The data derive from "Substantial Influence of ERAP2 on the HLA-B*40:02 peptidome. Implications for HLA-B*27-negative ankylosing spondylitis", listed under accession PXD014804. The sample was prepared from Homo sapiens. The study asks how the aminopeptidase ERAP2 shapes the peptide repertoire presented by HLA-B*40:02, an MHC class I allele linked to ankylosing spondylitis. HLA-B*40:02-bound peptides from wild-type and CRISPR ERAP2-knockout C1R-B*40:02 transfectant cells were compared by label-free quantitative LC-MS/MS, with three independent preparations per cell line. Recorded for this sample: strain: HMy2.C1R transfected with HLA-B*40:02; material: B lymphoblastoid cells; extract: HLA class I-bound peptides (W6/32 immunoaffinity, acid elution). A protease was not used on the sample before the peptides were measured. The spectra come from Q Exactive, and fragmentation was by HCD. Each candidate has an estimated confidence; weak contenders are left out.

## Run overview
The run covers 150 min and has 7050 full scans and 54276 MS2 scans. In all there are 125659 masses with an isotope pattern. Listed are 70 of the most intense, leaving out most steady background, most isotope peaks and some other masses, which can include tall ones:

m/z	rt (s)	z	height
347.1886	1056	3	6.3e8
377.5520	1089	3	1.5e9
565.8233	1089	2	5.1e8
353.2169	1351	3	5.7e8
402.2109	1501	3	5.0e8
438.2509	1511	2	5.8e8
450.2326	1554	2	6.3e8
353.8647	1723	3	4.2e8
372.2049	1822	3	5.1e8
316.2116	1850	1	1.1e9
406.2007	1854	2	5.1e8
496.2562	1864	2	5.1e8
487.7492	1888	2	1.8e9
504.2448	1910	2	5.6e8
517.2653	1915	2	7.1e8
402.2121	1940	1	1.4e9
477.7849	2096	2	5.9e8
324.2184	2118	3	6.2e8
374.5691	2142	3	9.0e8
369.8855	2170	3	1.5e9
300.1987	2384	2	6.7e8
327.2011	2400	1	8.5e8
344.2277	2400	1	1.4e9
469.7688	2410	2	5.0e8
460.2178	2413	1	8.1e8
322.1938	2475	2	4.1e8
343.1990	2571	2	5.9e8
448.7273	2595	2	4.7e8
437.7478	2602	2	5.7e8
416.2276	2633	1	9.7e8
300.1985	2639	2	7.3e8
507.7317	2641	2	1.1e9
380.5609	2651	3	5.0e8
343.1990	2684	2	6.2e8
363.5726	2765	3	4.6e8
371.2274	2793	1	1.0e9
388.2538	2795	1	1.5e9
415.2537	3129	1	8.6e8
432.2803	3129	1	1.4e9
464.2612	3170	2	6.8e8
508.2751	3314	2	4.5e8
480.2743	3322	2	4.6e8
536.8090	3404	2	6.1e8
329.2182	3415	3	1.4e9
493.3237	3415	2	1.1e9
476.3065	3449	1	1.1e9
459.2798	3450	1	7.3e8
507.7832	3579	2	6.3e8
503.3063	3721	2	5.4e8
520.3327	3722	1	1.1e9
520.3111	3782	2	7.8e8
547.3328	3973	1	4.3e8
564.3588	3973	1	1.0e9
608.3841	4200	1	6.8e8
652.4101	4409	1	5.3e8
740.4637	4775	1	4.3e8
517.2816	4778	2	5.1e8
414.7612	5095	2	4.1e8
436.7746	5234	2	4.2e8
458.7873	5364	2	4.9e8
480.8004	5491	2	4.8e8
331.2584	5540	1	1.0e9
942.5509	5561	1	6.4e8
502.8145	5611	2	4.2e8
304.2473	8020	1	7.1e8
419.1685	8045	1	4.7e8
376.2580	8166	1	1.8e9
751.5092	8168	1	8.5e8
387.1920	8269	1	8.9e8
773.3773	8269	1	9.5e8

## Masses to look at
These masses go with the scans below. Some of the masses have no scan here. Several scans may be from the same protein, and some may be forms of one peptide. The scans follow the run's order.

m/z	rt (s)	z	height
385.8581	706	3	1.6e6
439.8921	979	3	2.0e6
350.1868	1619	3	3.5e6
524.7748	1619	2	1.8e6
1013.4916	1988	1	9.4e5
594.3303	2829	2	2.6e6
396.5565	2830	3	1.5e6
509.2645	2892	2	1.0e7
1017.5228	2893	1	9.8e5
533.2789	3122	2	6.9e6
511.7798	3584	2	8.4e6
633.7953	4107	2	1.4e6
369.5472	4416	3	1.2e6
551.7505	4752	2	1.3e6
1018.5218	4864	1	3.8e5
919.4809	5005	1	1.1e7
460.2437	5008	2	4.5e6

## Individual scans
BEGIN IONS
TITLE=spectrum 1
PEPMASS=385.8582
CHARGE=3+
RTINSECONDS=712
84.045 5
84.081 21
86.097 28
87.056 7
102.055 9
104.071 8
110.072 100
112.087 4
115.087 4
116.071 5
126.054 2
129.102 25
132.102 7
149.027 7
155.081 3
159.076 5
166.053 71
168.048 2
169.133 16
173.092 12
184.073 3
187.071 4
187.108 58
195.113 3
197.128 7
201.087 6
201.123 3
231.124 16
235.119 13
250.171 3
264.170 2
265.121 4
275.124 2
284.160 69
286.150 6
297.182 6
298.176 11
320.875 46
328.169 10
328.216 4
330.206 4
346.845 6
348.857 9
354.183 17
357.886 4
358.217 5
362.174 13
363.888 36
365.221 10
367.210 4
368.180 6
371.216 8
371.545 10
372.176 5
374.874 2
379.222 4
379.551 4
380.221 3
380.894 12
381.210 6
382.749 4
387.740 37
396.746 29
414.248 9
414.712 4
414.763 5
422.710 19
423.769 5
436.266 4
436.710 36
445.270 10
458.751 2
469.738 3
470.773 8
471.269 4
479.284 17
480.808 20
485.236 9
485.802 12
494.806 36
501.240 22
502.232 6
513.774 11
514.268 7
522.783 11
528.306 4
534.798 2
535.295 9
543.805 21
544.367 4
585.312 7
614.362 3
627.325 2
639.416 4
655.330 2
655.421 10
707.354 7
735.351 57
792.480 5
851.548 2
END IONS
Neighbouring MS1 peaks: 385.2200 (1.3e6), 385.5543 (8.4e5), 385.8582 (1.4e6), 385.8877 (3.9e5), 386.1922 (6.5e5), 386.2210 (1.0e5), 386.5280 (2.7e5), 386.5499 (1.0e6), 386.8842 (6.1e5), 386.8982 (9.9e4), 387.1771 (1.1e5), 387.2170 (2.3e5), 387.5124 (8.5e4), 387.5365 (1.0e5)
Top candidate: RETNPHHPPA
Conf.: fairly confident
Annotated peaks:
84.045: imm(E-H2O)
87.056: imm(N)
102.055: imm(E)
110.072: imm(H)
112.087: imm(R-NH3)
187.108: y2
284.160: y3
286.150: b2
328.169: y6²⁺
368.180: b6²⁺
372.176: internal-PHH
436.710: b7²⁺
485.236: b8²⁺
501.240: b4
655.330: y6
707.354: a6
735.351: b6
Looks chimeric with: REKLKHPVM(+15.99) [z=3] - y1 166.053, y2 265.121, y3 362.174, b3 414.248, y5 627.325, b5 655.421, b6 792.480

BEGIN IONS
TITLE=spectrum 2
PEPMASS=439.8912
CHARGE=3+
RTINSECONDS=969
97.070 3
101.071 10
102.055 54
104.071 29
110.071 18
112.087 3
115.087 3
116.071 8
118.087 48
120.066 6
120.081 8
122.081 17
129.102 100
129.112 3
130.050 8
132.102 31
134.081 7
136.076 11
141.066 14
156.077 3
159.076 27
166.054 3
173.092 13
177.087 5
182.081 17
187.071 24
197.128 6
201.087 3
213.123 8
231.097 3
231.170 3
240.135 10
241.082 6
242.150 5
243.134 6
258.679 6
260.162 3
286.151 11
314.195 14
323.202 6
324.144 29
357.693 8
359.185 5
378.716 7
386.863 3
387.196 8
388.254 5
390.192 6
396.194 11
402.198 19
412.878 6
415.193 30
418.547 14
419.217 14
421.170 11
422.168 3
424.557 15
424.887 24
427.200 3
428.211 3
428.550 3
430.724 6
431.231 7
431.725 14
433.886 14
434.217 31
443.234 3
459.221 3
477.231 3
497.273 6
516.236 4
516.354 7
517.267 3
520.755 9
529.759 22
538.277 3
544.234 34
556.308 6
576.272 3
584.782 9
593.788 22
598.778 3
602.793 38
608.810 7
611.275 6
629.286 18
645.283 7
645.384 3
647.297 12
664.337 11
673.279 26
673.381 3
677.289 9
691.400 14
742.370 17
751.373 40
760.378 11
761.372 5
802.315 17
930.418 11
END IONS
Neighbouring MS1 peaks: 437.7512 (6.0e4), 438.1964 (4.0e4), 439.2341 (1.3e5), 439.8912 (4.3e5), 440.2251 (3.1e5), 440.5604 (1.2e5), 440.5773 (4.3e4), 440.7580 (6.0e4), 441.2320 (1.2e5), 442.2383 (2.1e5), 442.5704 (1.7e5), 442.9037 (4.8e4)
Top candidate: REEEEEKKQL
Conf.: confident
Annotated peaks:
101.071: imm(Q)
102.055: imm(E)
112.087: imm(R-NH3)
129.112: a1
132.102: y1
242.150: y2-H2O
243.134: y2-NH3
258.679: y4²⁺
260.162: y2
286.151: b2
314.195: y5-H2O²⁺
323.202: y5²⁺
378.716: y6-H2O²⁺
387.196: a3
388.254: y3
415.193: b3
433.886: prec-H2O³⁺
434.217: prec-NH3³⁺
443.234: y7-H2O²⁺
516.354: y4
520.755: b8-H2O²⁺
529.759: b8²⁺
544.234: b4
584.782: b9-H2O²⁺
593.788: b9²⁺
645.283: a5
645.384: y5
673.279: b5
802.315: b6
930.418: b7

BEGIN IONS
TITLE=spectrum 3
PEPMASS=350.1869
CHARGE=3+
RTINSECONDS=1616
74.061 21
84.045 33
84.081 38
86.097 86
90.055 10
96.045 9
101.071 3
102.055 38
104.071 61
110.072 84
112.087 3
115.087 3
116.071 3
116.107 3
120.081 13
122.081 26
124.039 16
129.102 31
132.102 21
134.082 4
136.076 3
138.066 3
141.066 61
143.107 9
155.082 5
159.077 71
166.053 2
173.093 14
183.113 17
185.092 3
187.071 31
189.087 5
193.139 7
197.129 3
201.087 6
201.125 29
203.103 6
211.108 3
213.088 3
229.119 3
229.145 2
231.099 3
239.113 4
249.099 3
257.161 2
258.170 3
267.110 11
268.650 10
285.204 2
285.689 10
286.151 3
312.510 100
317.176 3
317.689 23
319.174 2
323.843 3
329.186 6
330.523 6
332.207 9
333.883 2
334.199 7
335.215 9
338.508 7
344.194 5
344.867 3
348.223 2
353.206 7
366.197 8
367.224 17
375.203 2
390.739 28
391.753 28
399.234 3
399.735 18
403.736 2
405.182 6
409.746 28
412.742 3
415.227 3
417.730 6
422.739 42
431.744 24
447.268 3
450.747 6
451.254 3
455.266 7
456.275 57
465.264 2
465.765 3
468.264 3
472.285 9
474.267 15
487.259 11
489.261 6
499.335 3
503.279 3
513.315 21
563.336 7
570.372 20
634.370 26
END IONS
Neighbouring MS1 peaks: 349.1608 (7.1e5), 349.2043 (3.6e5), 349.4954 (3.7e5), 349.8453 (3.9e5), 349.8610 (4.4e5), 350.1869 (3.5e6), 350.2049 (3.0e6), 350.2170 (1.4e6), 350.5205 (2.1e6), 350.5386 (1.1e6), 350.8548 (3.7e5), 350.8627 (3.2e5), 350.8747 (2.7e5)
Top candidate: GEEVAM(+15.99)RKL
Conf.: confident
Annotated peaks:
84.045: imm(E-H2O)
84.081: imm(K-NH3)
86.097: imm(L/I)
102.055: imm(E)
112.087: imm(R-NH3)
132.102: y1
159.077: a2
187.071: b2
285.689: y5-CH4SO²⁺
317.689: y5²⁺
367.224: y6²⁺
422.739: y7-H2O²⁺
431.744: y7²⁺
487.259: y8-H2O²⁺
499.335: y4-CH4SO
503.279: internal-AM(+15.99)RK
563.336: y4
570.372: y5-CH4SO
634.370: y5

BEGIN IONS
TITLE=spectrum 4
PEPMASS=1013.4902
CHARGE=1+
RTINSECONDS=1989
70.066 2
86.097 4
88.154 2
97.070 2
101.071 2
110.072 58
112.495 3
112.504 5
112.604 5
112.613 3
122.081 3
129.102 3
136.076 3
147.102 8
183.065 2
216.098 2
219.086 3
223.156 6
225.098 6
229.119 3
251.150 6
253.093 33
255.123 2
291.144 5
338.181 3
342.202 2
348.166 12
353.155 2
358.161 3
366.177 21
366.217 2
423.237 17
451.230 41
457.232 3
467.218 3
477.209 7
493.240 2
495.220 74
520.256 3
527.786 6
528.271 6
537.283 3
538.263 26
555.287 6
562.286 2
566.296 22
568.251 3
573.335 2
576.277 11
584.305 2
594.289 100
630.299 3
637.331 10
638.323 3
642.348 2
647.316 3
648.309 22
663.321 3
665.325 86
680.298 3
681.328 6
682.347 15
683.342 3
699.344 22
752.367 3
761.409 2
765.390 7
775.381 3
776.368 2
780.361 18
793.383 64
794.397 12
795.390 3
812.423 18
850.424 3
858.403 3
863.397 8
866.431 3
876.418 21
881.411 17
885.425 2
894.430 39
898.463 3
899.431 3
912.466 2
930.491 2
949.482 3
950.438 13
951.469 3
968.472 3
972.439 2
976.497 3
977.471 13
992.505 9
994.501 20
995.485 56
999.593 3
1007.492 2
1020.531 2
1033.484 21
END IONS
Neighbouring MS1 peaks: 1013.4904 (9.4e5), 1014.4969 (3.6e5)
Top candidate: HDLEVAQTT
Conf.: confident
Annotated peaks:
86.097: imm(L/I)
101.071: imm(Q)
110.072: imm(H)
225.098: a2
229.119: internal-DL
253.093: b2
338.181: a3
342.202: internal-LEV
358.161: internal-DLE
366.177: b3
457.232: internal-DLEV
477.209: b4-H2O
495.220: b4
566.296: a5
576.277: b5-H2O
594.289: b5
637.331: a6
647.316: b6-H2O
665.325: b6
761.409: y7
765.390: a7
793.383: b7
866.431: a8
894.430: b8
995.485: prec-H2O

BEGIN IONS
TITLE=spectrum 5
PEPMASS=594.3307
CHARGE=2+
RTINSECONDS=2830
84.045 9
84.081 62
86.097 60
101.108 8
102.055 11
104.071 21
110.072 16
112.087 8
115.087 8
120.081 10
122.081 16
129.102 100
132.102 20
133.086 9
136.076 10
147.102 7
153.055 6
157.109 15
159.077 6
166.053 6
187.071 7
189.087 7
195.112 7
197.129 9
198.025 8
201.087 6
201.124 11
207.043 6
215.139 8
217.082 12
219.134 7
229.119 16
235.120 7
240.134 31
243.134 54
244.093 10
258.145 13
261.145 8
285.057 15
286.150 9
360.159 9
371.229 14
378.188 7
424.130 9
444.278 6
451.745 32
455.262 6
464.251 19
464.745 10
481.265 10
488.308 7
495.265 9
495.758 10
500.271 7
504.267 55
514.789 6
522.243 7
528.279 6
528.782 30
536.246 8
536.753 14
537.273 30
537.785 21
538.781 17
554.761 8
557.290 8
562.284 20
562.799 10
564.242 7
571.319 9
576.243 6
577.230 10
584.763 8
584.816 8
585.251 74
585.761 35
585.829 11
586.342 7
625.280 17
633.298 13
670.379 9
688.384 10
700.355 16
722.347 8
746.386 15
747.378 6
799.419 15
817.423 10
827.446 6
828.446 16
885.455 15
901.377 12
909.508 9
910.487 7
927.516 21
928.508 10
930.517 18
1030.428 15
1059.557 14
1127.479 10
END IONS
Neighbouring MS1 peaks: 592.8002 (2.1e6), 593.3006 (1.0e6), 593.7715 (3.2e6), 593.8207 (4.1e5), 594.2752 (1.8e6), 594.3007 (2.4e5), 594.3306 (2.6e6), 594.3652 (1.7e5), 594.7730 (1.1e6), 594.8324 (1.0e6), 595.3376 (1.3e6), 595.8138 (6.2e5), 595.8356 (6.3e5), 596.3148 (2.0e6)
Top candidate: KEIEAEKVEL
Conf.: confident
Annotated peaks:
84.045: imm(E-H2O)
84.081: imm(K-NH3)
86.097: imm(L/I)
101.108: a1
102.055: imm(E)
132.102: y1
240.134: b2-H2O
243.134: y2-H2O
258.145: b2
261.145: y2
371.229: b3
488.308: y4
500.271: b4
528.782: b9²⁺
670.379: y6-H2O
688.384: y6
700.355: b6
799.419: y7-H2O
817.423: y7
828.446: b7
909.508: b8-H2O
910.487: b8-NH3
927.516: b8
930.517: y8
1059.557: y9

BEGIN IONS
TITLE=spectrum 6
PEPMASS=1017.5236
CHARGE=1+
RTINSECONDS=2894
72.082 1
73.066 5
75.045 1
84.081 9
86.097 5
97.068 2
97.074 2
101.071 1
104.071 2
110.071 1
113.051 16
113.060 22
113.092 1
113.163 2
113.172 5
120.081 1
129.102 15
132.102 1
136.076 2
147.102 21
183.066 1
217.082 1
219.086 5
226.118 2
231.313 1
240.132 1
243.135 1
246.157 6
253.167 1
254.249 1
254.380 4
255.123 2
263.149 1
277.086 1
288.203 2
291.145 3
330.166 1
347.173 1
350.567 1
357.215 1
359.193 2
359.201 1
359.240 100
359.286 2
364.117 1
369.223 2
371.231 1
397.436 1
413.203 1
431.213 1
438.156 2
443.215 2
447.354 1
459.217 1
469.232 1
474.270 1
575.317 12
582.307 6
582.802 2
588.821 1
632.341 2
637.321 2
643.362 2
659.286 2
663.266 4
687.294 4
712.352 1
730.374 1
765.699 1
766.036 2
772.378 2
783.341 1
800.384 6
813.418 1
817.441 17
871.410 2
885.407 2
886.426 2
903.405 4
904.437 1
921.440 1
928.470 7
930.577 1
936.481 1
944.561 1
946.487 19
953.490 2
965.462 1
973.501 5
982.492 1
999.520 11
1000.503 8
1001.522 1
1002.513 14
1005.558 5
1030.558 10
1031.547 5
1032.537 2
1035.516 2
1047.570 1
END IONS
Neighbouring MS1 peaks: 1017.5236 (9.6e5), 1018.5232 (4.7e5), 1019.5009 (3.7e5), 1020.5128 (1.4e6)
Top candidate: AELETDIRA
Conf.: confident
Annotated peaks:
86.097: imm(L/I)
217.082: internal-TD
243.135: internal-EL
246.157: y2
330.166: internal-TDI
359.240: y3
443.215: b4
474.270: y4
575.317: y5
659.286: b6
772.378: b7
817.441: y7
928.470: b8
946.487: y8
999.520: prec-H2O
1000.503: prec-NH3

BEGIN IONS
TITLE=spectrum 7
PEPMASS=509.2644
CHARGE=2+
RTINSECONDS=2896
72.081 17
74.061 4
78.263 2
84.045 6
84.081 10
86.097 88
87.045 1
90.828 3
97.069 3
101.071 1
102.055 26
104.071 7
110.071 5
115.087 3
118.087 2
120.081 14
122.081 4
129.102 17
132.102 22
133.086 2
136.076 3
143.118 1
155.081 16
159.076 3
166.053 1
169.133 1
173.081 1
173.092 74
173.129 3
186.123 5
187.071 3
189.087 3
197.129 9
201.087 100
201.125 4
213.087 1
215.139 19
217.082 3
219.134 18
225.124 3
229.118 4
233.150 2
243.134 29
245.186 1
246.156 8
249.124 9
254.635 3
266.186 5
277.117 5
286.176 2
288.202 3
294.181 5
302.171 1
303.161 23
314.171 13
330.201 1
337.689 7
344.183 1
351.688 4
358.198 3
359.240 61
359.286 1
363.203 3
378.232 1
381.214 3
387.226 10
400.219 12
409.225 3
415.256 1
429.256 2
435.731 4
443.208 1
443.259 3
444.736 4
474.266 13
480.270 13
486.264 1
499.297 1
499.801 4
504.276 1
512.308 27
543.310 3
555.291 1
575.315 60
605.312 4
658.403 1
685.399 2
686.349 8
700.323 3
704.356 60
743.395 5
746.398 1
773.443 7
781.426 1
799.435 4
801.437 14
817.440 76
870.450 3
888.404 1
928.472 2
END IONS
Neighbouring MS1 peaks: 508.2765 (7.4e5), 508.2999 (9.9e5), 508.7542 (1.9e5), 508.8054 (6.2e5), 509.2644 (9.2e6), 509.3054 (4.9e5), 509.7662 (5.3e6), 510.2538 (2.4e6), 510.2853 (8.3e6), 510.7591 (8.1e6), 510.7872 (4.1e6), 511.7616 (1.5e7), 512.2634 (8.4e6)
Same neutral mass as scan 6, in a different charge state and at about the same time. Shared peaks include scan 6's b4, b8, y2, y3, y4, y5 and y7.
Top candidate: AELETDIRA
Conf.: confident
Annotated peaks:
74.061: imm(T)
84.045: imm(E-H2O)
86.097: imm(L/I)
102.055: imm(E)
173.092: a2
189.087: internal-TD-CO
201.087: b2
201.125: internal-DI-CO
215.139: internal-EL-CO
217.082: internal-TD
225.124: internal-EL-H2O
229.118: internal-DI
243.134: internal-EL
246.156: y2
286.176: a3
314.171: b3
344.183: internal-LET
359.240: y3
400.219: y7-H2O²⁺
409.225: y7²⁺
443.208: b4
474.266: y4
486.264: internal-TDIR
575.315: y5
686.349: y6-H2O
704.356: y6
799.435: y7-H2O
817.440: y7
928.472: b8

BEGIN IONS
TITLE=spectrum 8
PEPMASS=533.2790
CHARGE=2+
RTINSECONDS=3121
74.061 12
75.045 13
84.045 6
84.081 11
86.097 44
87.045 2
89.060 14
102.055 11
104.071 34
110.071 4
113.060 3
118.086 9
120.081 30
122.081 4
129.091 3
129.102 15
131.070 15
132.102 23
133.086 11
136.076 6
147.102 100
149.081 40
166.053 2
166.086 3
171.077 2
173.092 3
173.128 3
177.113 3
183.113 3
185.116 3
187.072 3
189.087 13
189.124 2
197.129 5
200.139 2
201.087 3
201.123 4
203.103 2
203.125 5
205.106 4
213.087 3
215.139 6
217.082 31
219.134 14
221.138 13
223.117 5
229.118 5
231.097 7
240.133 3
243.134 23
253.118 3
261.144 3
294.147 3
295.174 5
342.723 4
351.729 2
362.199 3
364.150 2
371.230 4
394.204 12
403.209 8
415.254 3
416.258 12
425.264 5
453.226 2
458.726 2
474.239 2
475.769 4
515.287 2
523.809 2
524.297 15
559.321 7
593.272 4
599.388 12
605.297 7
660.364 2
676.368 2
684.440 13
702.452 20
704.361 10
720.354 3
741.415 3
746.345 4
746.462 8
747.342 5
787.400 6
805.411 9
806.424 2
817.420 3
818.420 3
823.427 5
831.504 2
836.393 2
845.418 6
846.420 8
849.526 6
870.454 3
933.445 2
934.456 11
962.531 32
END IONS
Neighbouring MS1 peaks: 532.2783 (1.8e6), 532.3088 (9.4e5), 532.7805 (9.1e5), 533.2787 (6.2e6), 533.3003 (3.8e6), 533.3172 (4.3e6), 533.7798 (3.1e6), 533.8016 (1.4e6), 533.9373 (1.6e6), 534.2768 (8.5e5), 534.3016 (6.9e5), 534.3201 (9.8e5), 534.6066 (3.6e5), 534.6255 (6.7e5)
Top candidate: KELSM(+15.99)VTEL
Conf.: confident
Annotated peaks:
74.061: imm(T)
84.045: imm(E-H2O)
84.081: imm(K-NH3)
86.097: imm(L/I)
102.055: imm(E)
132.102: y1
240.133: b2-H2O
243.134: y2-H2O
261.144: y2
294.147: b5-H2O²⁺
371.230: b3
394.204: b7-H2O²⁺
403.209: b7²⁺
458.726: b8-H2O²⁺
605.297: b5
676.368: a6
704.361: b6
741.415: b7-CH4SO
787.400: b7-H2O
805.411: b7
870.454: b8-CH4SO
934.456: b8

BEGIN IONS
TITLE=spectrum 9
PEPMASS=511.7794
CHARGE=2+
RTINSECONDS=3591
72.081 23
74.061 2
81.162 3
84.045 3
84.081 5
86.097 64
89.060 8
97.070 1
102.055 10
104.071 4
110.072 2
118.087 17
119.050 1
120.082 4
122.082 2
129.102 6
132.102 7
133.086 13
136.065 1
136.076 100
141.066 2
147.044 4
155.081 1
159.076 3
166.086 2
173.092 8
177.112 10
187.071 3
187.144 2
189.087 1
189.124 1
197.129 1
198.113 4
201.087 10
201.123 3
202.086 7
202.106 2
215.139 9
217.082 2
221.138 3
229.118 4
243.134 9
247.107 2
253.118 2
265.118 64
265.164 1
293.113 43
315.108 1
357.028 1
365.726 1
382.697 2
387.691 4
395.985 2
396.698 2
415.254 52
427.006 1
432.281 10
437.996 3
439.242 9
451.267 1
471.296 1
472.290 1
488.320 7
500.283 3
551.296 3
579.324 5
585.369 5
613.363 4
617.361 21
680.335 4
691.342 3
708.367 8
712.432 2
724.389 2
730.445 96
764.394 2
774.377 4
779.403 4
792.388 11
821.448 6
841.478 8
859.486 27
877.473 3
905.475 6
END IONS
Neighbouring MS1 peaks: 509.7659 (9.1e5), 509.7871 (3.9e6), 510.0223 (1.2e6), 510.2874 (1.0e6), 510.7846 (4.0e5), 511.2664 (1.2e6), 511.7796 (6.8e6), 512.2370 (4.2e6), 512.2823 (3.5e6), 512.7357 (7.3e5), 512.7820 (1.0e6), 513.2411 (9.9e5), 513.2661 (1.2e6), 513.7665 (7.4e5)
Top candidate: YEIERTIV
Conf.: confident
Annotated peaks:
72.081: imm(V)
74.061: imm(T)
84.045: imm(E-H2O)
86.097: imm(L/I)
102.055: imm(E)
118.087: y1
136.076: imm(Y)
187.144: internal-TI-CO
197.129: internal-TI-H2O
215.139: internal-TI
243.134: internal-EI
265.118: a2
293.113: b2
365.726: y6²⁺
387.691: b6-H2O²⁺
396.698: b6²⁺
471.296: y4-NH3
488.320: y4
500.283: internal-IERT
617.361: y5
691.342: b5
712.432: y6-H2O
730.445: y6
764.394: a6
774.377: b6-H2O
792.388: b6
841.478: y7-H2O
859.486: y7
877.473: a7
905.475: b7
Looks chimeric with: AEIEQYRL [z=2] - y1 132.102, b2 201.087, y3 451.267, y4 579.324, y5 708.367, y6 821.448

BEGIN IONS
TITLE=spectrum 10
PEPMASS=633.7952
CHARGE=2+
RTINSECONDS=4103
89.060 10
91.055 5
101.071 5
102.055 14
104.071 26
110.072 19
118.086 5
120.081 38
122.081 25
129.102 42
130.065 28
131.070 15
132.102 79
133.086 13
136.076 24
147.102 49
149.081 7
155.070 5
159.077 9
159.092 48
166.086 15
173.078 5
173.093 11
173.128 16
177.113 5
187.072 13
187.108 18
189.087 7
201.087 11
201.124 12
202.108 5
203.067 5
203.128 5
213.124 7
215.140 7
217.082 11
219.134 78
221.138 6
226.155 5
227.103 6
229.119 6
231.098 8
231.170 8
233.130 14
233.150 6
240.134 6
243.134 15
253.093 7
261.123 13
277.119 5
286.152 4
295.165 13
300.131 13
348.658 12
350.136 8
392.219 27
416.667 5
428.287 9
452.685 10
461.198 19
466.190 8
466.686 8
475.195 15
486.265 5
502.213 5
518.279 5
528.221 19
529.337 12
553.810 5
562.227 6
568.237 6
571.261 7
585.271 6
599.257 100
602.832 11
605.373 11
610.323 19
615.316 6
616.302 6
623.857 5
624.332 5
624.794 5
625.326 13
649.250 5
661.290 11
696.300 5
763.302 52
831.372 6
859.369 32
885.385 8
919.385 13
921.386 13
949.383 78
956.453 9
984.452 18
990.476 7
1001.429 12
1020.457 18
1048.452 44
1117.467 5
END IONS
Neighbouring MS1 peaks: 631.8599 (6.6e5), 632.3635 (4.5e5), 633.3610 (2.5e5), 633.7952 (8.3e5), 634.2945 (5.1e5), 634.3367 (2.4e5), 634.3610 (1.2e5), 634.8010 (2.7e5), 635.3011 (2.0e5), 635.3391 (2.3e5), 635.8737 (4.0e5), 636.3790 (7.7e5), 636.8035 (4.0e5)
Top candidate: REM(+15.99)ESNWVSL
Conf.: confident
Annotated peaks:
102.055: imm(E)
132.102: y1
159.092: imm(W)
201.124: y2-H2O
219.134: y2
286.152: b2
466.190: b7-H2O²⁺
466.686: b7-NH3²⁺
475.195: b7²⁺
562.227: b4
624.794: prec-H2O²⁺
763.302: b6
885.385: b7-CH4SO
921.386: a7
949.383: b7
984.452: b8-CH4SO
1020.457: a8
1048.452: b8
1117.467: b9-H2O

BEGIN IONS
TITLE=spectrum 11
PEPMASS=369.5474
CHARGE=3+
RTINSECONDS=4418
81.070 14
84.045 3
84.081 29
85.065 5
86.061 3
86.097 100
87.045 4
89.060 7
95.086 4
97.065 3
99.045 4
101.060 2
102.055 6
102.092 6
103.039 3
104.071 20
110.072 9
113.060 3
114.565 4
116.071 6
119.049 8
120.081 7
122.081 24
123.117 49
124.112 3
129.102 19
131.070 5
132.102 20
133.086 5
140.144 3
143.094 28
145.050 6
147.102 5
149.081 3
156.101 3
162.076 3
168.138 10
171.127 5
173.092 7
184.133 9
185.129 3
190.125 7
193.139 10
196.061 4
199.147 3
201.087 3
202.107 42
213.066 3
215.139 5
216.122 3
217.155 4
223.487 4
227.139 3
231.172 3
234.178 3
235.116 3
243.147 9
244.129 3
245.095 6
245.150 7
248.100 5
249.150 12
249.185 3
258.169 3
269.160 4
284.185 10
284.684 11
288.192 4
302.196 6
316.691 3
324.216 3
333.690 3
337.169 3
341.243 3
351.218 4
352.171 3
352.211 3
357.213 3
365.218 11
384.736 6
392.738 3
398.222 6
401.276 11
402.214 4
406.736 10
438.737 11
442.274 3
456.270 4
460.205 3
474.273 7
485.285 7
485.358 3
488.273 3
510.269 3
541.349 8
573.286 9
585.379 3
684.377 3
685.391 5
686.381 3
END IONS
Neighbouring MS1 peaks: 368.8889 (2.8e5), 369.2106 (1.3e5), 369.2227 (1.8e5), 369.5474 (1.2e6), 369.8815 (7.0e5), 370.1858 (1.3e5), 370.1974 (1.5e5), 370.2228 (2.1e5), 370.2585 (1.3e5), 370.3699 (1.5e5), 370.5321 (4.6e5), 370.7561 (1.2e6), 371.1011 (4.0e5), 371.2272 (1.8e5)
Top candidate: KDFKIPM(+15.99)VL
Conf.: fairly confident
Annotated peaks:
84.081: imm(K-NH3)
86.097: imm(L/I)
120.081: imm(F)
132.102: y1
231.172: y2
244.129: b2
316.691: b5²⁺
365.218: b6²⁺
438.737: b7²⁺
488.273: b8²⁺

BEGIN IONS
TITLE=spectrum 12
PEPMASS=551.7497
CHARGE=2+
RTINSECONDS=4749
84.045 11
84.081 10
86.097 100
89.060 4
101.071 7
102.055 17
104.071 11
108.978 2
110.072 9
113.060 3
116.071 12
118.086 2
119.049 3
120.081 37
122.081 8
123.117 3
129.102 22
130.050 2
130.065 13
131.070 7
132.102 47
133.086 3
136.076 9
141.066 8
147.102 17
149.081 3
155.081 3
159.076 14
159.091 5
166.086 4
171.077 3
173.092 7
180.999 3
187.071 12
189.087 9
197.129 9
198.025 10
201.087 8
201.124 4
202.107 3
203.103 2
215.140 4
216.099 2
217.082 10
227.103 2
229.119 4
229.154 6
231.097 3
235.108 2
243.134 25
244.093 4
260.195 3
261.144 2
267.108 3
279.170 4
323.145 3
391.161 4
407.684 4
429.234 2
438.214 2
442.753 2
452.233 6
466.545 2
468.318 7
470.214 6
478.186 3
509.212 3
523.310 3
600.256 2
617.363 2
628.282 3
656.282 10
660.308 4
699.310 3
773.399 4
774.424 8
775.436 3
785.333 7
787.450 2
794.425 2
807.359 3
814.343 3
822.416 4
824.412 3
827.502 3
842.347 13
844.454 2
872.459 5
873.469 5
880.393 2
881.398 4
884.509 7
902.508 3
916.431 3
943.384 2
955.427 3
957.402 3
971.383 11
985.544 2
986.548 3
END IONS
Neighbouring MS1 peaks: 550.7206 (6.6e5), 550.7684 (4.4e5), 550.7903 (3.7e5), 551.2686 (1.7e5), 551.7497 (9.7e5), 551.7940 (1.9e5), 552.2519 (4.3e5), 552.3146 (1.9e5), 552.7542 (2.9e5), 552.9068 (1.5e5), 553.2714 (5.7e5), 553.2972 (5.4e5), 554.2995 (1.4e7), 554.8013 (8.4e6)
Top candidate: GEGQHFWEI
Conf.: confident
Annotated peaks:
84.045: imm(E-H2O)
86.097: imm(L/I)
101.071: imm(Q)
102.055: imm(E)
110.072: imm(H)
120.081: imm(F)
132.102: y1
159.076: a2
159.091: imm(W)
187.071: b2
216.099: a3
243.134: y2-H2O
244.093: b3
261.144: y2
323.145: internal-GQH
470.214: internal-GQHF
509.212: b5
600.256: internal-HFWE
628.282: a6
656.282: b6
842.347: b7
916.431: y7
971.383: b8

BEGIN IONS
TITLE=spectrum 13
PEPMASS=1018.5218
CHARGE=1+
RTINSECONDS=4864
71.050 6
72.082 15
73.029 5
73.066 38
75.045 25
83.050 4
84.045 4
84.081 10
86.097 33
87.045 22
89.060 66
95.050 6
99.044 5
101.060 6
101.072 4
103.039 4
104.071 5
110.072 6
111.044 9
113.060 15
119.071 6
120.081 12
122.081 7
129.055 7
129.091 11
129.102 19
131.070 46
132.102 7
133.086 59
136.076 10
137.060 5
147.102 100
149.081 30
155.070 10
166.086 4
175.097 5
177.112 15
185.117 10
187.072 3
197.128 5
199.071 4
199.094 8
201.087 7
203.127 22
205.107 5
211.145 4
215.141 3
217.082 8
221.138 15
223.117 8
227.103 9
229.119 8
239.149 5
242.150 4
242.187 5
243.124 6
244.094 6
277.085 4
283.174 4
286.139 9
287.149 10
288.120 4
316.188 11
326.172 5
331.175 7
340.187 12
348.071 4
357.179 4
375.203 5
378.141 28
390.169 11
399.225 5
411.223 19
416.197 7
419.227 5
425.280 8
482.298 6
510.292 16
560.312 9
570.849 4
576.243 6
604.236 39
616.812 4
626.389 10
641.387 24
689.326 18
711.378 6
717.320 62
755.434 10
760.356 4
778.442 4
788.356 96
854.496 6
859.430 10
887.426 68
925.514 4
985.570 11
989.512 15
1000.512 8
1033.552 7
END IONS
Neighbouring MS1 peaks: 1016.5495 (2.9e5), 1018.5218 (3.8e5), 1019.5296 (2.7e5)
Top candidate: (-17.03)-QEHPELAVL
Conf.: confident
Annotated peaks:
72.082: imm(V)
84.045: a1
86.097: imm(L/I)
101.072: imm(Q)
110.072: imm(H)
132.102: y1
340.187: internal-PEL
378.141: b3
411.223: internal-PELA
510.292: internal-PELAV
576.243: a5
604.236: b5
641.387: y6
689.326: a6
717.320: b6
778.442: y7
788.356: b7
859.430: a8
887.426: b8
1000.512: prec-H2O

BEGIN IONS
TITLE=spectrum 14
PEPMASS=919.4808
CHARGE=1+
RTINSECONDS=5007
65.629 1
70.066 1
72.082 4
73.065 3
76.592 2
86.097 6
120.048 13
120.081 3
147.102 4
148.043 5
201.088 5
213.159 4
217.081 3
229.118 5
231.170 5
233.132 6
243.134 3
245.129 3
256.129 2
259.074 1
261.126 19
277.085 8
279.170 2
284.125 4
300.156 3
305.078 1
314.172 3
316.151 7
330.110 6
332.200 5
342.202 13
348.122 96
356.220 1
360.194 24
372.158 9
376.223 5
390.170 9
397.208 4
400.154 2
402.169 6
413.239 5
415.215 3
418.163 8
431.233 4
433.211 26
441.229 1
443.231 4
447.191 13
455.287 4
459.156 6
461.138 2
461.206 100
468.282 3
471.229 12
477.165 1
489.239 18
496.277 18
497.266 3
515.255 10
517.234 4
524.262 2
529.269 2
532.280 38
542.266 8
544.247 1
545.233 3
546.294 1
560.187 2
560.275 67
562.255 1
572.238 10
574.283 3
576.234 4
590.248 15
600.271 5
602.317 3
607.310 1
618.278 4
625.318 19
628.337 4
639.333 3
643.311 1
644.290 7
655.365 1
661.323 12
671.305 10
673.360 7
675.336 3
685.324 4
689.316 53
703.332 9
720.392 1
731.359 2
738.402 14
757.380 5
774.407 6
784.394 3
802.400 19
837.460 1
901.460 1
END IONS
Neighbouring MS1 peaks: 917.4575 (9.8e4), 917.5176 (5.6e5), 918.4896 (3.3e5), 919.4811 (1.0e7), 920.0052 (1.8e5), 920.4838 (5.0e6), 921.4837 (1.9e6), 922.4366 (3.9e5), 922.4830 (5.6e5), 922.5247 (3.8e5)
Top candidate: AEM(+15.99)LVELV
Conf.: fairly confident
Annotated peaks:
72.082: imm(V)
86.097: imm(L/I)
201.088: b2
213.159: y2-H2O
229.118: internal-VE
231.170: y2
233.132: internal-M(+15.99)L-CO
243.134: internal-EL
259.074: internal-EM(+15.99)-H2O
261.126: internal-M(+15.99)L
277.085: internal-EM(+15.99)
284.125: b3-CH4SO
342.202: y3-H2O
348.122: b3
360.194: internal-M(+15.99)LV
372.158: internal-EM(+15.99)L-H2O
390.170: internal-EM(+15.99)L
397.208: b4-CH4SO
433.211: a4
455.287: internal-LVEL
461.206: b4
489.239: internal-EM(+15.99)LV
496.277: b5-CH4SO
532.280: a5
542.266: b5-H2O
560.275: b5
625.318: b6-CH4SO
661.323: a6
671.305: b6-H2O
689.316: b6
738.402: b7-CH4SO
774.407: a7
784.394: b7-H2O
802.400: b7

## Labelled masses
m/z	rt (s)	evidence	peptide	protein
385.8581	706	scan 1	RETNPHHPPA	PRPF6
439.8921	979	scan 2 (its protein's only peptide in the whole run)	REEEEEKKQL	MRPS25 (rests on one peptide)
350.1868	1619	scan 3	GEEVAM(+15.99)RKL	LMNA
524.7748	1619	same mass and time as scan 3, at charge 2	GEEVAM(+15.99)RKL	LMNA
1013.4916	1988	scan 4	HDLEVAQTT	RAN
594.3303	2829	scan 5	KEIEAEKVEL	GOLGB1
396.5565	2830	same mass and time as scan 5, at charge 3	KEIEAEKVEL	GOLGB1
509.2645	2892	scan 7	AELETDIRA	PRPF6
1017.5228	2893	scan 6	AELETDIRA	PRPF6
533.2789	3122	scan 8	KELSM(+15.99)VTEL	GOLGB1
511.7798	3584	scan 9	YEIERTIV	BCAS2
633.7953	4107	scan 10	REM(+15.99)ESNWVSL	BCAS2
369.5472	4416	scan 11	KDFKIPM(+15.99)VL	EXOC5
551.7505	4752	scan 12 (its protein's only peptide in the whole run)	GEGQHFWEI	SPSB3 (rests on one peptide)
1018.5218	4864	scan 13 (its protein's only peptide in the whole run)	(-17.03)-QEHPELAVL	JMJD6 (rests on one peptide)
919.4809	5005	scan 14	AEM(+15.99)LVELV	MRFAP1L1 (or a close relative)
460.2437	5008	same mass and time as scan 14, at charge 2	AEM(+15.99)LVELV	MRFAP1L1 (or a close relative)

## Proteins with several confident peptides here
- Scans 1, 6 and 7: 2 peptides of Pre-mRNA-processing factor 6 (PRPF6, O94906). These scans cover residues 302-311 and 380-388 of its 941 residues.
- Scans 5 and 8: 2 peptides of Golgin subfamily B member 1 (GOLGB1, Q14789). These scans cover residues 754-762 and 1312-1321 of its 3259 residues.
- Scans 9 and 10: 2 peptides of Pre-mRNA-splicing factor SPF27 (BCAS2, O75934). These scans cover residues 179-188 and 193-200 of its 225 residues.